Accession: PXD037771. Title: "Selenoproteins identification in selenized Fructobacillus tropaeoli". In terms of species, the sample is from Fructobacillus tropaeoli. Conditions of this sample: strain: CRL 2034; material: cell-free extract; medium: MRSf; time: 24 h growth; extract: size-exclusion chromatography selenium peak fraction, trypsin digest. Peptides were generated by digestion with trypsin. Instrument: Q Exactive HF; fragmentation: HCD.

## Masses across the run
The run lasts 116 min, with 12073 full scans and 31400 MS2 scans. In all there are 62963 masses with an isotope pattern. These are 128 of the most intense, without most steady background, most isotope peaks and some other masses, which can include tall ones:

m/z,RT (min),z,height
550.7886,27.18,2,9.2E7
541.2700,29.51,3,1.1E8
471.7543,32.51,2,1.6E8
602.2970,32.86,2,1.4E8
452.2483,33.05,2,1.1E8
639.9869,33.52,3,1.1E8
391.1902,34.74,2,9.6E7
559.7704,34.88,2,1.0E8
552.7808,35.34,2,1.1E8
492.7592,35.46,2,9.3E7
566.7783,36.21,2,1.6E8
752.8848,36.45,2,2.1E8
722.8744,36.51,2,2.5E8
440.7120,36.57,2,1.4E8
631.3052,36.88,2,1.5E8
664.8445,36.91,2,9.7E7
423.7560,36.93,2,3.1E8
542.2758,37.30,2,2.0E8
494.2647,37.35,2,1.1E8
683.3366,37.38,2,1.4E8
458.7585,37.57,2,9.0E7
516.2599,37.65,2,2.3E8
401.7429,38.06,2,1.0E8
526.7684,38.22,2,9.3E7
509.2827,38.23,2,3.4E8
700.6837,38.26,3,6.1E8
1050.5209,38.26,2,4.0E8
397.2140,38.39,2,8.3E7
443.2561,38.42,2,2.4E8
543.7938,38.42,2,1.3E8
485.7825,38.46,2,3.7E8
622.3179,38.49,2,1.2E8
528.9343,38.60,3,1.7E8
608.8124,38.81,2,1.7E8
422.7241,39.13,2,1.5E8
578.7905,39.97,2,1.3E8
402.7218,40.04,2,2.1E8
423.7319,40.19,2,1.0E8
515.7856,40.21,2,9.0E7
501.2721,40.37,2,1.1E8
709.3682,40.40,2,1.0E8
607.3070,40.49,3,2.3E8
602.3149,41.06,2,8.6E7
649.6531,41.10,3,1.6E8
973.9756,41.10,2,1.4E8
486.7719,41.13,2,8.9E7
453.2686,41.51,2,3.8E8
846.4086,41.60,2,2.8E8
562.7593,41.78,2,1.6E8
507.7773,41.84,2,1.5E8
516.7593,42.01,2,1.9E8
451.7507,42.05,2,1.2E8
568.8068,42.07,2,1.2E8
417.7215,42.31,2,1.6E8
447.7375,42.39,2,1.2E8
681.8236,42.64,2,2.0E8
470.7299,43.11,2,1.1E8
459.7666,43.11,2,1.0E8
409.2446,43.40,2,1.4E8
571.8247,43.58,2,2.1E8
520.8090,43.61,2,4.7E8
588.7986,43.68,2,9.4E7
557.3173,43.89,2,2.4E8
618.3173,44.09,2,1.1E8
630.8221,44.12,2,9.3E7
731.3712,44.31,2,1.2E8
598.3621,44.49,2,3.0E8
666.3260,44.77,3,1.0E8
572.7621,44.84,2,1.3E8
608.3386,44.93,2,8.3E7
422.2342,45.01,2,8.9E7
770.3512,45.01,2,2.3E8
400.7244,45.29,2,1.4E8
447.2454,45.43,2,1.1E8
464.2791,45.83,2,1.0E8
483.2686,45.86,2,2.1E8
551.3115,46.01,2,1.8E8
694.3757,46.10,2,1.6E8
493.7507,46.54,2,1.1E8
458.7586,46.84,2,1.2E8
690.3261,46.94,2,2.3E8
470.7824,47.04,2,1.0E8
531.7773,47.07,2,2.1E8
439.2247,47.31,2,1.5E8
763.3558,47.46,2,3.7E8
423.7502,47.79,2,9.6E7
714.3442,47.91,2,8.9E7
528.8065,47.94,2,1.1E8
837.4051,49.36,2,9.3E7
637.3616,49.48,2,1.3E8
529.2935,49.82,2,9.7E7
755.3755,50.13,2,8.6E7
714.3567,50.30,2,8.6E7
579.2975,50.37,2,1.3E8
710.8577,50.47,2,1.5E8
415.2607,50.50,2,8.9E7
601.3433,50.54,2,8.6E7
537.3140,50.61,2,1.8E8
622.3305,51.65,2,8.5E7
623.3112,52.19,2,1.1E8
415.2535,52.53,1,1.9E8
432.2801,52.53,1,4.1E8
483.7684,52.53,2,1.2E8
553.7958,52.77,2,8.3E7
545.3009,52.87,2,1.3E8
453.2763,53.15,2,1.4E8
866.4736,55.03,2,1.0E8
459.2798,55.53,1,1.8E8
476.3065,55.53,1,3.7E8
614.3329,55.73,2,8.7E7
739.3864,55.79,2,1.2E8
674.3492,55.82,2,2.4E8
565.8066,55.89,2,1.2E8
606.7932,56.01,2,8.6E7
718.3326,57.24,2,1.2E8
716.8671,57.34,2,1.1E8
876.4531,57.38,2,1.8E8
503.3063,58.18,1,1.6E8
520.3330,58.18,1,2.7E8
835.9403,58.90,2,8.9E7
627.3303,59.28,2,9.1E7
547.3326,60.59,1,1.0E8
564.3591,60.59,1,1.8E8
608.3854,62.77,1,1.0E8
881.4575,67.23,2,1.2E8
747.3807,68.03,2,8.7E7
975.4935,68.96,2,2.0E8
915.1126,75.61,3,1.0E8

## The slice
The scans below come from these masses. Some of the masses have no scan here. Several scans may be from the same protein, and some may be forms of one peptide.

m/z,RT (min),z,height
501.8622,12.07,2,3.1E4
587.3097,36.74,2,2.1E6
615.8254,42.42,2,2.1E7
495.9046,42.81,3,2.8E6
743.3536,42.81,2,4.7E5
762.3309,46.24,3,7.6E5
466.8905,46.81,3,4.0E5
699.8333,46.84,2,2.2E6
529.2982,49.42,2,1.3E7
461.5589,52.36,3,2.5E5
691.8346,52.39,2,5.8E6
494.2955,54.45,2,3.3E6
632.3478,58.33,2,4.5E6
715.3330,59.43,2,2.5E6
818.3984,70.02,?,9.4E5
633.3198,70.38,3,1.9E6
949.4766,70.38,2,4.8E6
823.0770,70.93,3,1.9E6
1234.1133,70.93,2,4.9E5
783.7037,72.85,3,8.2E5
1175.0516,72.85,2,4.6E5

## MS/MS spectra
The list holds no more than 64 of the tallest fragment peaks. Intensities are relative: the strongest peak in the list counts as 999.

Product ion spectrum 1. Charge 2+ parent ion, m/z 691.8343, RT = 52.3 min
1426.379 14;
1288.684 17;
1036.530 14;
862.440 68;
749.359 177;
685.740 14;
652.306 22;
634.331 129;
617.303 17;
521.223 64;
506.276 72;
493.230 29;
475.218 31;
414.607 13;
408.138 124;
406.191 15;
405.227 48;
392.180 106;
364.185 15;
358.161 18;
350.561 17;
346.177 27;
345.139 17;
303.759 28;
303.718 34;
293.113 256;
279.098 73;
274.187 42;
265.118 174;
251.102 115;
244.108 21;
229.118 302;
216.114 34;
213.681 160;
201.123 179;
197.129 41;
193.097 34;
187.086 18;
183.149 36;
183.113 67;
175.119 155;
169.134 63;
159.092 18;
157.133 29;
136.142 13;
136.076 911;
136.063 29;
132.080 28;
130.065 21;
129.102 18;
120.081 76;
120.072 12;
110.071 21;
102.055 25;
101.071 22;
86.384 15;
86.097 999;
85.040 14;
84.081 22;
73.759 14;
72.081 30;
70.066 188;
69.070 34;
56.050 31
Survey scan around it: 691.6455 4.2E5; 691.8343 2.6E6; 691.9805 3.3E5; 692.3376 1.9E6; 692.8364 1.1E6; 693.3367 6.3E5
Call: IDYEIDQTMVR
How sure: very high
Alternative assignments: none close
Protein: Histidine--tRNA ligase (hisS, A0ABN9YIN2)
Interpreted peaks: imm. V at 72.08, imm. L/I at 86.10, imm. Q at 101.07, imm. E at 102.06, imm. Y at 136.08, y1 at 175.12, a2 at 201.12, b2 at 229.12, internal DY-CO at 251.10, internal YE-CO at 265.12, y2 at 274.19, internal DY at 279.10, internal YE at 293.11, internal DQT at 345.14, internal EID at 358.16, a3 at 364.19, b3 at 392.18, y3 at 405.23, internal DYE at 408.14, a4 at 493.23, y4 at 506.28, b4 at 521.22, y5-NH3 at 617.30, y5 at 634.33, y6 at 749.36, y7 at 862.44

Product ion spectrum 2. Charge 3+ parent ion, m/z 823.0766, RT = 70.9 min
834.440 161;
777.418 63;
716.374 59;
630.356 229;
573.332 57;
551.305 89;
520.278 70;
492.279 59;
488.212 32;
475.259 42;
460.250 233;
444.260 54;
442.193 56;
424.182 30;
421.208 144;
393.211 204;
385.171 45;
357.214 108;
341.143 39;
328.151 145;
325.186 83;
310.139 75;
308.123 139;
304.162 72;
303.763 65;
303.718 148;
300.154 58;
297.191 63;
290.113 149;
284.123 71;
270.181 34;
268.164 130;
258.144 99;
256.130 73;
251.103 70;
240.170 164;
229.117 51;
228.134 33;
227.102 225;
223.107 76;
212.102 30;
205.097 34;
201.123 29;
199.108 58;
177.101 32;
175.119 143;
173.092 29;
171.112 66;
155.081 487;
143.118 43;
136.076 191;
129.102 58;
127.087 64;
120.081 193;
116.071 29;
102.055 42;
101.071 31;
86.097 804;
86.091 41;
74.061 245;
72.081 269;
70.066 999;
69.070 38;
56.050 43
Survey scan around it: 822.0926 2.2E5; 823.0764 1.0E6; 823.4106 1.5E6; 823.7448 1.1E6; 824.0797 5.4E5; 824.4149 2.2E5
Call: YSGLVEEFGGPETPGIGFGLGVER
How sure: very high
Alternative assignments: none close
Protein: Histidine--tRNA ligase (hisS, A0ABN9YIN2)
Interpreted peaks: imm. P at 70.07, imm. V at 72.08, imm. T at 74.06, imm. L/I at 86.10, imm. E at 102.06, imm. F at 120.08, internal GP-CO at 127.09, imm. Y at 136.08, internal GL-CO at 143.12, internal GP at 155.08, internal GL at 171.11, y1 at 175.12, internal FG-CO at 177.10, internal TP at 199.11, internal VE-CO at 201.12, internal FG at 205.10, internal GGP at 212.10, a2 at 223.11, internal PE at 227.10, internal GIG at 228.13, internal VE at 229.12, b2 at 251.10, internal TPG at 256.13, internal SGL at 258.14, internal PGI at 268.16, internal GLV at 270.18, internal GPE at 284.12, b3-H2O at 290.11, y2 at 304.16, b3 at 308.12, internal PET-H2O at 310.14, internal PGIG at 325.19, internal PET at 328.15, internal GGPE at 341.14, internal SGLV at 357.21, internal GPET at 385.17, a4 at 393.21, b4 at 421.21, y4 at 460.25, a5 at 492.28, b5 at 520.28, y11++ at 551.31, y5 at 573.33, y6 at 630.36, y7 at 777.42, y8 at 834.44

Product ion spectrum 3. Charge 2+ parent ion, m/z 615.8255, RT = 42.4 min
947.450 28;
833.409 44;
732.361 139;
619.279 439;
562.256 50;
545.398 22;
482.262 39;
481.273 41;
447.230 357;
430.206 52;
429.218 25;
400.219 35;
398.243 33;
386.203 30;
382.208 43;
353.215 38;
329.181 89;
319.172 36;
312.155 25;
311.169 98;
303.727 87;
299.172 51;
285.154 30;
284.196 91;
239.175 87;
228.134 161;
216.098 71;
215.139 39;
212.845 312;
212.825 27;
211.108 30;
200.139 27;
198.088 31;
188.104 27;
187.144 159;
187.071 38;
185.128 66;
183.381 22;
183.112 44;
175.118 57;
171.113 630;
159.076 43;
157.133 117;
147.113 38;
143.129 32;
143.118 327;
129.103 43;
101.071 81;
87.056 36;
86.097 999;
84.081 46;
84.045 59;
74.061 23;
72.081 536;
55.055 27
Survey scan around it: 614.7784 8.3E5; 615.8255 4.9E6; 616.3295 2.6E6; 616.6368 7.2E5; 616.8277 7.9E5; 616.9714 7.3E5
Call: VALNTLGDQGSR
How sure: very high
Alternative assignments: none close
Protein: Histidine--tRNA ligase (hisS, A0ABN9YIN2)
Interpreted peaks: imm. V at 72.08, imm. T at 74.06, imm. Q-NH3 at 84.05, imm. L/I at 86.10, imm. N at 87.06, imm. Q at 101.07, a2 at 143.12, internal AL-CO at 157.13, b2 at 171.11, y1 at 175.12, internal AL at 185.13, internal TL-CO at 187.14, internal NT-CO at 188.10, internal NT-H2O at 198.09, internal LN-CO at 200.14, internal TL at 215.14, internal NT at 216.10, internal LN at 228.13, b3 at 284.20, internal ALN at 299.17, internal LNT-H2O at 311.17, y3 at 319.17, internal LNT at 329.18, internal NTLG at 386.20, b4 at 398.24, internal ALNT at 400.22, y4-H2O at 429.22, y4-NH3 at 430.21, y4 at 447.23, b5-H2O at 481.27, b5-NH3 at 482.26, y5 at 562.26, y6 at 619.28, y7 at 732.36, y8 at 833.41, y9 at 947.45

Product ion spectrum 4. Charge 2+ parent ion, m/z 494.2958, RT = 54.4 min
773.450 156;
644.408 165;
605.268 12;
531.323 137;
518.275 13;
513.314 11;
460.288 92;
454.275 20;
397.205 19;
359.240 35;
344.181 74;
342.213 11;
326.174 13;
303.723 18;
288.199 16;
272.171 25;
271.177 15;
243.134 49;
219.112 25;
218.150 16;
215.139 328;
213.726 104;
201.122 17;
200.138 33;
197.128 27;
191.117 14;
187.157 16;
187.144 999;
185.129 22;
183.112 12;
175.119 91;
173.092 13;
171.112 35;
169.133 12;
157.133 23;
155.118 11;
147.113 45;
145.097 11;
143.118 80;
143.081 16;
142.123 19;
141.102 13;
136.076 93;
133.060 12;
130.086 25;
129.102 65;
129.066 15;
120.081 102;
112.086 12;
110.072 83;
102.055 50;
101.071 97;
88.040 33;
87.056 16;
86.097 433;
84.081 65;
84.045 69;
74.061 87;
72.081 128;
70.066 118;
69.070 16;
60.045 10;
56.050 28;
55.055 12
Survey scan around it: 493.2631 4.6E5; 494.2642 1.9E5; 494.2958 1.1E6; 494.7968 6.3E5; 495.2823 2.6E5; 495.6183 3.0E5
Call: TLELATALR
How sure: very high
Alternative assignments: none close
Protein: Histidine--tRNA ligase (hisS, A0ABN9YIN2)
Interpreted peaks: a1 at 74.06, imm. E-H2O at 84.05, imm. L/I at 86.10, imm. E at 102.06, imm. R-NH3 at 112.09, internal AT-CO at 145.10, internal LA-CO at 157.13, internal AT at 173.09, y1 at 175.12, internal LA at 185.13, a2 at 187.14, b2-H2O at 197.13, b2 at 215.14, internal LE at 243.13, y2-NH3 at 271.18, y2 at 288.20, b3-H2O at 326.17, y3-NH3 at 342.21, b3 at 344.18, y3 at 359.24, y4 at 460.29, y5-H2O at 513.31, y5 at 531.32, y6 at 644.41, y7 at 773.45

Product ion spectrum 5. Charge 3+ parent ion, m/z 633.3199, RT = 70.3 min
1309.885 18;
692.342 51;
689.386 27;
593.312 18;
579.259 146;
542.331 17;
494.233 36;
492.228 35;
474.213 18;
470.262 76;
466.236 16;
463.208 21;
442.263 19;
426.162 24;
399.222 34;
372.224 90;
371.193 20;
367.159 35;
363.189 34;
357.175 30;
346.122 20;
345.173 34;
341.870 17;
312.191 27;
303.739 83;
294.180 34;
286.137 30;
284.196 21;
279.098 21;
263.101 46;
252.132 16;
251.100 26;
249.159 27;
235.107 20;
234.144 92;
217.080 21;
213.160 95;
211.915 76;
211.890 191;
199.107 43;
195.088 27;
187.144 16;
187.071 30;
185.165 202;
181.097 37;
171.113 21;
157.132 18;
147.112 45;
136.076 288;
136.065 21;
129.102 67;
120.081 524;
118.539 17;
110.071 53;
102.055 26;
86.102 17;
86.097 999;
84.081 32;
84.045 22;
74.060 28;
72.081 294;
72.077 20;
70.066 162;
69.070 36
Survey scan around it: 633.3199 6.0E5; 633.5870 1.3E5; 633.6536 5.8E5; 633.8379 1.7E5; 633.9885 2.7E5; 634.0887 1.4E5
Call: IVADAPTIFDYLSEESK
How sure: very high
Alternative assignments: none close
Protein: Histidine--tRNA ligase (hisS, A0ABN9YIN2)
Interpreted peaks: imm. P at 70.07, imm. V at 72.08, y1++ at 74.06, imm. E-H2O at 84.05, imm. K-NH3 at 84.08, imm. L/I at 86.10, imm. E at 102.06, imm. F at 120.08, y1-H2O at 129.10, imm. Y at 136.08, y1 at 147.11, internal VA at 171.11, internal PT-H2O at 181.10, a2 at 185.17, internal AD at 187.07, internal PT at 199.11, b2 at 213.16, internal SE at 217.08, y2 at 234.14, internal FD-CO at 235.11, internal DY-CO at 251.10, internal FD at 263.10, internal DY at 279.10, b3 at 284.20, internal VAD at 286.14, internal PTI-H2O at 294.18, internal PTI at 312.19, y3-H2O at 345.17, internal SEE at 346.12, internal VADA at 357.18, y3 at 363.19, b4 at 399.22, internal FDY at 426.16, a5 at 442.26, b5 at 470.26, y4-H2O at 474.21, y4 at 492.23, y5 at 579.26, y6 at 692.34

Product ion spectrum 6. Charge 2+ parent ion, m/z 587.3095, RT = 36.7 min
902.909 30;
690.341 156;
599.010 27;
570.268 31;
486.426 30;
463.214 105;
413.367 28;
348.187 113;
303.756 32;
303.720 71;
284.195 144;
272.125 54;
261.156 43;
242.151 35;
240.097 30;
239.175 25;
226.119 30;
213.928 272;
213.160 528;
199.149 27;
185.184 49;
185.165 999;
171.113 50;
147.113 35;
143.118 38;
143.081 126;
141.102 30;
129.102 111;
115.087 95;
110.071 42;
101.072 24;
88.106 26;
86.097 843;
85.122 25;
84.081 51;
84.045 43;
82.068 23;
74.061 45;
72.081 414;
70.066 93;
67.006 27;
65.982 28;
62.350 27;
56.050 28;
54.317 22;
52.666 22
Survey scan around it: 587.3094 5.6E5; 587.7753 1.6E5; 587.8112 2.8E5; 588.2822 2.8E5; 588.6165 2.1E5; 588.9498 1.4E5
Call: LVAAEGGIDSNK
How sure: very high
Alternative assignments: none close
Protein: Replicative DNA helicase (FTRO_0080350, A0A3F3H2H5)
Interpreted peaks: imm. V at 72.08, imm. E-H2O at 84.05, imm. K-NH3 at 84.08, imm. L/I at 86.10, internal AA-CO at 115.09, y1-H2O at 129.10, internal AA at 143.08, internal VA-CO at 143.12, y1 at 147.11, internal VA at 171.11, a2 at 185.17, b2 at 213.16, internal VAA at 242.15, y2 at 261.16, internal AAE at 272.13, b3 at 284.20, y3 at 348.19, y4 at 463.21, y7 at 690.34

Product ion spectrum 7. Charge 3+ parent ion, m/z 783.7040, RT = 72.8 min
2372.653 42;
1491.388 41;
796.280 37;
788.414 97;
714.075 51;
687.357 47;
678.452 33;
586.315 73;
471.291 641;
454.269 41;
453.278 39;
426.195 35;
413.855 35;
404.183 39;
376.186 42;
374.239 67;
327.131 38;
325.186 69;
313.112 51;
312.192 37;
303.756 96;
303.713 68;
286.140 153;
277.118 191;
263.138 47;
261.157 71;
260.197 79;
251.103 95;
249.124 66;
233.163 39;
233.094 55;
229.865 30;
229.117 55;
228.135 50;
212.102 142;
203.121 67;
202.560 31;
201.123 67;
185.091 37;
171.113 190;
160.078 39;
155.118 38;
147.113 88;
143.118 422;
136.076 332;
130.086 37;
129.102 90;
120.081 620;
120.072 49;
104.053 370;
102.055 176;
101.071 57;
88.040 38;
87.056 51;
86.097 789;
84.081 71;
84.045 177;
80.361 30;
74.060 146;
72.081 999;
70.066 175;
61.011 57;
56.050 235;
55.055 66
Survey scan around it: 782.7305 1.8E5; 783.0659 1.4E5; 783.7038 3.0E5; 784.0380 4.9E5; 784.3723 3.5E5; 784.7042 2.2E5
Call: GLDYYNDTIFEVMTTDPNLK
How sure: high
Alternative assignments: none close
Protein: Histidine--tRNA ligase (hisS, A0ABN9YIN2)
Interpreted peaks: imm. P at 70.07, imm. V at 72.08, y1++ at 74.06, imm. E-H2O at 84.05, imm. K-NH3 at 84.08, imm. L/I at 86.10, imm. N at 87.06, imm. D at 88.04, imm. E at 102.06, imm. M at 104.05, imm. F at 120.08, y1-H2O at 129.10, y1-NH3 at 130.09, imm. Y at 136.08, a2 at 143.12, y1 at 147.11, b2 at 171.11, internal LD-CO at 201.12, internal PN at 212.10, internal NL at 228.14, internal LD at 229.12, internal MT at 233.09, internal IF-CO at 233.16, internal FE-CO at 249.12, y2 at 260.20, internal IF at 261.16, internal FE at 277.12, b3 at 286.14, internal PNL at 325.19, internal YY at 327.13, y3 at 374.24, internal FEV at 376.19, y4-H2O at 453.28, y4-NH3 at 454.27, y4 at 471.29, y5 at 586.32, y7 at 788.41

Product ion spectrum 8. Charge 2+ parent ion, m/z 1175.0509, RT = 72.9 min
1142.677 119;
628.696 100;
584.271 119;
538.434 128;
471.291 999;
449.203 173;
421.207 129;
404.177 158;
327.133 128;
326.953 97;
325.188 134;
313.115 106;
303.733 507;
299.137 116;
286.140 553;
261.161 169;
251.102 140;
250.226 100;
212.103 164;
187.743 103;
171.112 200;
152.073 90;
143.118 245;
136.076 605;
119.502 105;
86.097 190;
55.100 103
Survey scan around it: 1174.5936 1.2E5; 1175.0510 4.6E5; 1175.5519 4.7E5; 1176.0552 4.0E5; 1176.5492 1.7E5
Same neutral mass as scan 7, at another charge and at about the same time. The peaks in common include that scan's b2, b3 and y4.
Call: GLDYYNDTIFEVMTTDPNLK
How sure: low
Alternative assignments: none close
Protein: Histidine--tRNA ligase (hisS, A0ABN9YIN2), if the peptide is right
Interpreted peaks: imm. L/I at 86.10, imm. Y at 136.08, a2 at 143.12, b2 at 171.11, internal PN at 212.10, internal IF at 261.16, b3 at 286.14, internal YY-CO at 299.14, internal PNL at 325.19, internal YY at 327.13, a4 at 421.21, b4 at 449.20, y4 at 471.29

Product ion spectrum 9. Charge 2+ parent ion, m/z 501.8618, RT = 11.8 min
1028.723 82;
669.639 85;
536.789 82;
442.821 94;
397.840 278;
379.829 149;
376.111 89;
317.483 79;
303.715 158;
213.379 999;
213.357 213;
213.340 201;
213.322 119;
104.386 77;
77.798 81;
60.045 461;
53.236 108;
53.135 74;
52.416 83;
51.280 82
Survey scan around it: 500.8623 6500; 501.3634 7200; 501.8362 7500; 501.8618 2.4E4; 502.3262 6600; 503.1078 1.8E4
Call: not identified

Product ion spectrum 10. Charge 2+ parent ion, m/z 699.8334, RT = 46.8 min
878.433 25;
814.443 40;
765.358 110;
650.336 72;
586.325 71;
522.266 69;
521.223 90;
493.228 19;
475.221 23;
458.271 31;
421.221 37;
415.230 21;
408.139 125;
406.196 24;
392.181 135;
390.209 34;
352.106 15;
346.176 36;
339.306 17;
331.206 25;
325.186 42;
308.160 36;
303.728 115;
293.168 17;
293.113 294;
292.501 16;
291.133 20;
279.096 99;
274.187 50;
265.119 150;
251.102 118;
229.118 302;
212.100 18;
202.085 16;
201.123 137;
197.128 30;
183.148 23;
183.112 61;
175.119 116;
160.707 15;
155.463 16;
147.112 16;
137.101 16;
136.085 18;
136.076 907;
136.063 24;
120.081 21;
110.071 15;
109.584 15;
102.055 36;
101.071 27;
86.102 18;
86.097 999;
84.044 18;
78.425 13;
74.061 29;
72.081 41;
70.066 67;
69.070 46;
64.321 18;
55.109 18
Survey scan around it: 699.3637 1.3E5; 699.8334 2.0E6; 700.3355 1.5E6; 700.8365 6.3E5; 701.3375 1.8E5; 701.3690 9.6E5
Compared with scan 1, this peptide measures about 16.00 Da heavier. Shared peaks include scan 1's b2, b3, b4, y1 and y2. Moved by the same mass: that scan's y3 to 421.22, y4 to 522.27, y5 to 650.34, y6 to 765.36, y7 to 878.43.
Call: IDYEIDQTM(+15.99)VR
How sure: very high
Alternative assignments: none close
Protein: Histidine--tRNA ligase (hisS, A0ABN9YIN2)
Interpreted peaks: imm. V at 72.08, imm. T at 74.06, imm. E-H2O at 84.04, imm. L/I at 86.10, imm. Q at 101.07, imm. E at 102.06, imm. Y at 136.08, y1 at 175.12, a2 at 201.12, b2 at 229.12, internal DY-CO at 251.10, internal YE-CO at 265.12, y2 at 274.19, internal DY at 279.10, internal YE at 293.11, b3 at 392.18, internal YEI at 406.20, internal DYE at 408.14, y3 at 421.22, y4-CH4SO at 458.27, a4 at 493.23, b4 at 521.22, y4 at 522.27, y5 at 650.34, y6 at 765.36, y7-CH4SO at 814.44, y7 at 878.43

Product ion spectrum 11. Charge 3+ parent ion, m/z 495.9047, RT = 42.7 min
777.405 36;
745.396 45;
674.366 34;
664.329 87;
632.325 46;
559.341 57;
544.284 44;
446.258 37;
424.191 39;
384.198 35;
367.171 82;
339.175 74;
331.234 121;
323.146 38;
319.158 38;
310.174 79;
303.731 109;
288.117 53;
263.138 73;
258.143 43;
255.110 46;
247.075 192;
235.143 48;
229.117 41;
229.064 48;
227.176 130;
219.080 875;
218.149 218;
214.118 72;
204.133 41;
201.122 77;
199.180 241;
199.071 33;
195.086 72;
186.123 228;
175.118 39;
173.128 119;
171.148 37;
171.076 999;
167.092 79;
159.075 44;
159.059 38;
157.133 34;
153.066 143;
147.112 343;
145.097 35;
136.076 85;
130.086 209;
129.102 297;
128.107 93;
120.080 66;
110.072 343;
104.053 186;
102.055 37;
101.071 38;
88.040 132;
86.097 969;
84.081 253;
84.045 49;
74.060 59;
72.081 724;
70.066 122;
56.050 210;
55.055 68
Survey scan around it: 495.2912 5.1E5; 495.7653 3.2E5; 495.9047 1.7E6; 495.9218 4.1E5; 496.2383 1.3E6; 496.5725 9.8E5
Call: DMATGHQADLDLAK
How sure: very high
Alternative assignments: none close
Protein: Histidine--tRNA ligase (hisS, A0ABN9YIN2)
Interpreted peaks: y1++ at 74.06, imm. Q-NH3 at 84.05, imm. K-NH3 at 84.08, imm. L/I at 86.10, a1 at 88.04, imm. Q at 101.07, imm. M at 104.05, imm. H at 110.07, y1-H2O at 129.10, y1-NH3 at 130.09, y1 at 147.11, internal TG at 159.08, internal GH-CO at 167.09, internal GH at 195.09, y2-NH3 at 201.12, y2 at 218.15, a2 at 219.08, b2-H2O at 229.06, internal DL at 229.12, b2 at 247.08, internal GHQ at 323.15, y3 at 331.23, internal ATGH at 367.17, internal TGHQ at 424.19, y4 at 446.26, y5 at 559.34, y6 at 674.37, y7 at 745.40

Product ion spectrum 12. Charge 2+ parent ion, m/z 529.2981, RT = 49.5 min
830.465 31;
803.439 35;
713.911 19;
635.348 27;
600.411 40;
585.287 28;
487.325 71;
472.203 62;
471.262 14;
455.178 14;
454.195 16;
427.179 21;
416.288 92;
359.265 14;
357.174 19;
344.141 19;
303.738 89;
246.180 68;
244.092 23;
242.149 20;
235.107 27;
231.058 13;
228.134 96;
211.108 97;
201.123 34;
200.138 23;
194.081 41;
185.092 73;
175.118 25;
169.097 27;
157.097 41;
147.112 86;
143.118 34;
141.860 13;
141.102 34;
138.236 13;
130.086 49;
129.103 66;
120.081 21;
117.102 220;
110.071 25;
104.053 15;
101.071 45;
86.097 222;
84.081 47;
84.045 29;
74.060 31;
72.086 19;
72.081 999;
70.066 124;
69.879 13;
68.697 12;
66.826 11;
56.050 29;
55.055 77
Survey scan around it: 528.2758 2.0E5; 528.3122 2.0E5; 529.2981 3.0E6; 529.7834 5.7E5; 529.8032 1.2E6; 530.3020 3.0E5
Call: VQDDLAGIVK
How sure: very high
Alternative assignments: none close
Protein: Histidine--tRNA ligase (hisS, A0ABN9YIN2)
Interpreted peaks: imm. V at 72.08, imm. Q-NH3 at 84.05, imm. K-NH3 at 84.08, imm. L/I at 86.10, imm. Q at 101.07, y1-H2O at 129.10, y1-NH3 at 130.09, y1 at 147.11, a2 at 200.14, b2-NH3 at 211.11, b2 at 228.13, internal LAG at 242.15, internal QD at 244.09, y2 at 246.18, internal DLAG at 357.17, y3 at 359.27, y4 at 416.29, internal QDDL at 472.20, y5 at 487.33, y6 at 600.41, y8 at 830.47

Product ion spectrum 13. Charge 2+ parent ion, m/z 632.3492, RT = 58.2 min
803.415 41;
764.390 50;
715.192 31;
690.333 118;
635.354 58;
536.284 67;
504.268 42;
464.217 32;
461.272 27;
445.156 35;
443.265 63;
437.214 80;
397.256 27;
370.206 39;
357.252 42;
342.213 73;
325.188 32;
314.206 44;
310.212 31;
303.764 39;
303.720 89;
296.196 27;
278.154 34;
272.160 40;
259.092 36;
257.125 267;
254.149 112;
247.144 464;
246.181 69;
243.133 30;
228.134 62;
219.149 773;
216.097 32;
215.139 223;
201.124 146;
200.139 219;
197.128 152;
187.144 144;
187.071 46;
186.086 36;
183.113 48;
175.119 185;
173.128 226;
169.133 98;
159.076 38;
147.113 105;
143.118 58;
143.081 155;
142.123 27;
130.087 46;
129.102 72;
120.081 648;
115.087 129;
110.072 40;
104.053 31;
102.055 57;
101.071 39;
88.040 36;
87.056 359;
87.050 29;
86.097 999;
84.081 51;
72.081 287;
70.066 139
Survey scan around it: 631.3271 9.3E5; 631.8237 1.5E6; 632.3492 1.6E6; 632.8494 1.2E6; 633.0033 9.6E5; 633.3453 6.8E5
Call: FVITLGEEEVK
How sure: high
Alternative assignments: none close
Protein: Histidine--tRNA ligase (hisS, A0ABN9YIN2)
Interpreted peaks: imm. V at 72.08, imm. K-NH3 at 84.08, imm. L/I at 86.10, imm. E at 102.06, imm. F at 120.08, y1-H2O at 129.10, y1-NH3 at 130.09, y1 at 147.11, internal GE-CO at 159.08, internal GE at 187.07, internal IT-CO at 187.14, internal IT-H2O at 197.13, internal IT at 215.14, a2 at 219.15, y2 at 246.18, b2 at 247.14, internal TLG-H2O at 254.15, internal EE at 259.09, internal TLG at 272.16, internal VIT-H2O at 296.20, internal VIT at 314.21, b3-H2O at 342.21, b4-H2O at 443.27, internal GEEE at 445.16, b4 at 461.27, y4 at 504.27, y6 at 690.33, y7 at 803.42
Probably mixed in: AANIEEVVFDR, charge 2, m/z 631.82; its peaks: b2 at 143.08, y1 at 175.12, b3 at 257.13, b4 at 370.21, y3 at 437.21, y4 at 536.28, y5 at 635.35, y6 at 764.39

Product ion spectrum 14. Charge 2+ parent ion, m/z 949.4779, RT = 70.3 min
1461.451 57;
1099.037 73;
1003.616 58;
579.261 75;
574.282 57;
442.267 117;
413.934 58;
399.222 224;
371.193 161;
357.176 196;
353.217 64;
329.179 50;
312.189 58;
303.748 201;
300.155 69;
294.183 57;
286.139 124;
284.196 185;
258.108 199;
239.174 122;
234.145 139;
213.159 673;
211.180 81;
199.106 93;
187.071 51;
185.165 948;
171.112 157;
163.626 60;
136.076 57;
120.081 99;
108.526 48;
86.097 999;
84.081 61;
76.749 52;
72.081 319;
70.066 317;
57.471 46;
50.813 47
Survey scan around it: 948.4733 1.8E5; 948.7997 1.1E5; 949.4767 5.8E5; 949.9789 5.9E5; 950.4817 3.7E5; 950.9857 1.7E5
Same neutral mass as scan 5, at another charge and at about the same time. The peaks in common include scan 5's b2, b3, b4, y2 and y5.
Call: IVADAPTIFDYLSEESK
How sure: high
Alternative assignments: none close
Protein: Histidine--tRNA ligase (hisS, A0ABN9YIN2)
Interpreted peaks: imm. P at 70.07, imm. V at 72.08, imm. K-NH3 at 84.08, imm. L/I at 86.10, imm. F at 120.08, imm. Y at 136.08, internal VA at 171.11, a2 at 185.17, internal AD at 187.07, internal PT at 199.11, b2 at 213.16, y2 at 234.15, internal ADA at 258.11, b3 at 284.20, internal VAD at 286.14, internal PTI-H2O at 294.18, internal PTI at 312.19, internal VADA at 357.18, b4 at 399.22, internal PTIFD at 574.28, y5 at 579.26

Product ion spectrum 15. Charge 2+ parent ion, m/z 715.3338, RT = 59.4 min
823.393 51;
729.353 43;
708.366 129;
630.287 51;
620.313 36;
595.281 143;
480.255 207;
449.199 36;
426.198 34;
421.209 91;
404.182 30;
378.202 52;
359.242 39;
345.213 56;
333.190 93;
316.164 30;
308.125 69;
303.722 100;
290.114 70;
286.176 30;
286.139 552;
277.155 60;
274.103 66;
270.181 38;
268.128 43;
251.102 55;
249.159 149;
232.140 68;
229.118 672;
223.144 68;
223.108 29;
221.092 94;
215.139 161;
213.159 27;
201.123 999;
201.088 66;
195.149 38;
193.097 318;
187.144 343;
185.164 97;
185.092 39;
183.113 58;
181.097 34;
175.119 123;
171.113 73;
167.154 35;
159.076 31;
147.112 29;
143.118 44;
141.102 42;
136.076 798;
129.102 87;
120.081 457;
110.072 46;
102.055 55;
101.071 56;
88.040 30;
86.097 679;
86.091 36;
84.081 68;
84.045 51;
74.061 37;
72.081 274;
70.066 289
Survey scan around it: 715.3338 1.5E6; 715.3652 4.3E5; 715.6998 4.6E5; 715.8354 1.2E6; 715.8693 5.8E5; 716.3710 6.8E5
Call: DLGYSADLDFTGR
How sure: very high
Alternative assignments: none close
Protein: Histidine--tRNA ligase (hisS, A0ABN9YIN2)
Interpreted peaks: imm. T at 74.06, imm. L/I at 86.10, a1 at 88.04, imm. F at 120.08, imm. Y at 136.08, internal LG-CO at 143.12, internal SA at 159.08, internal LG at 171.11, y1 at 175.12, internal GY-CO at 193.10, a2 at 201.12, internal GY at 221.09, internal YS-CO at 223.11, b2 at 229.12, y2 at 232.14, internal YS at 251.10, b3-H2O at 268.13, internal SAD at 274.10, b3 at 286.14, internal GYS-H2O at 290.11, internal GYS at 308.13, y3-NH3 at 316.16, y3 at 333.19, a4 at 421.21, b4 at 449.20, y4 at 480.26, y5 at 595.28, y6 at 708.37, y7 at 823.39

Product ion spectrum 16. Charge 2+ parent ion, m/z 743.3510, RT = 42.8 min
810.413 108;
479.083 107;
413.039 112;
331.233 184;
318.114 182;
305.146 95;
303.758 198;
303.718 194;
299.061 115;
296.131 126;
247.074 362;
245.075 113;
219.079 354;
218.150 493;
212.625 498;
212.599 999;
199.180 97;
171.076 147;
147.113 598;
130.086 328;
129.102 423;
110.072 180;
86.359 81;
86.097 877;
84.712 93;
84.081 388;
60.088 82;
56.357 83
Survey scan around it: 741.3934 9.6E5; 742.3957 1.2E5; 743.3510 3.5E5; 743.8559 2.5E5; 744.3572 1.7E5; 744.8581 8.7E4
Same neutral mass as scan 11, at another charge and at about the same time. Recurring here: that scan's b2, y1, y2 and y3.
Call: DMATGHQADLDLAK
How sure: high
Alternative assignments: none close
Protein: Histidine--tRNA ligase (hisS, A0ABN9YIN2)
Interpreted peaks: imm. K-NH3 at 84.08, imm. L/I at 86.10, imm. H at 110.07, y1-H2O at 129.10, y1-NH3 at 130.09, y1 at 147.11, y2 at 218.15, a2 at 219.08, b2 at 247.07, b3 at 318.11, y3 at 331.23

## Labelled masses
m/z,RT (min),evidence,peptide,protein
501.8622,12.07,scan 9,no label,-
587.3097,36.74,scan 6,LVAAEGGIDSNK,Replicative DNA helicase (A0A3F3H2H5)
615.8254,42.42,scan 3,VALNTLGDQGSR,hisS
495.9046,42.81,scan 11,DMATGHQADLDLAK,hisS
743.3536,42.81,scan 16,DMATGHQADLDLAK,hisS
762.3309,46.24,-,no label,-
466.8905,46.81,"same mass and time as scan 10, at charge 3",IDYEIDQTM(+15.99)VR,hisS
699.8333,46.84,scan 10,IDYEIDQTM(+15.99)VR,hisS
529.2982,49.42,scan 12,VQDDLAGIVK,hisS
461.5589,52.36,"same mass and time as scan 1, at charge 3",IDYEIDQTMVR,hisS
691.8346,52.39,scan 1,IDYEIDQTMVR,hisS
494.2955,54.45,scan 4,TLELATALR,hisS
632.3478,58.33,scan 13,FVITLGEEEVK,hisS
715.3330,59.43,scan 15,DLGYSADLDFTGR,hisS
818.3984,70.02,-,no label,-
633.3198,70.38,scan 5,IVADAPTIFDYLSEESK,hisS
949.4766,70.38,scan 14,IVADAPTIFDYLSEESK,hisS
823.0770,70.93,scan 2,YSGLVEEFGGPETPGIGFGLGVER,hisS
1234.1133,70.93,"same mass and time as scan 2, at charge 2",YSGLVEEFGGPETPGIGFGLGVER,hisS
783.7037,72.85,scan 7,GLDYYNDTIFEVMTTDPNLK,hisS
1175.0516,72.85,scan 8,GLDYYNDTIFEVMTTDPNLK (uncertain),"hisS, if the peptide is right"

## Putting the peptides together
- Scans 1, 2, 3, 4, 5, 7, 10, 11, 12, 13, 14, 15 and 16: 10 peptides of Histidine--tRNA ligase (hisS, A0ABN9YIN2). These scans cover residues 177-188, 232-248, 263-293, 304-327, 360-381, 397-407 and 415-438 of its 445 residues. Scan 8 may belong here too.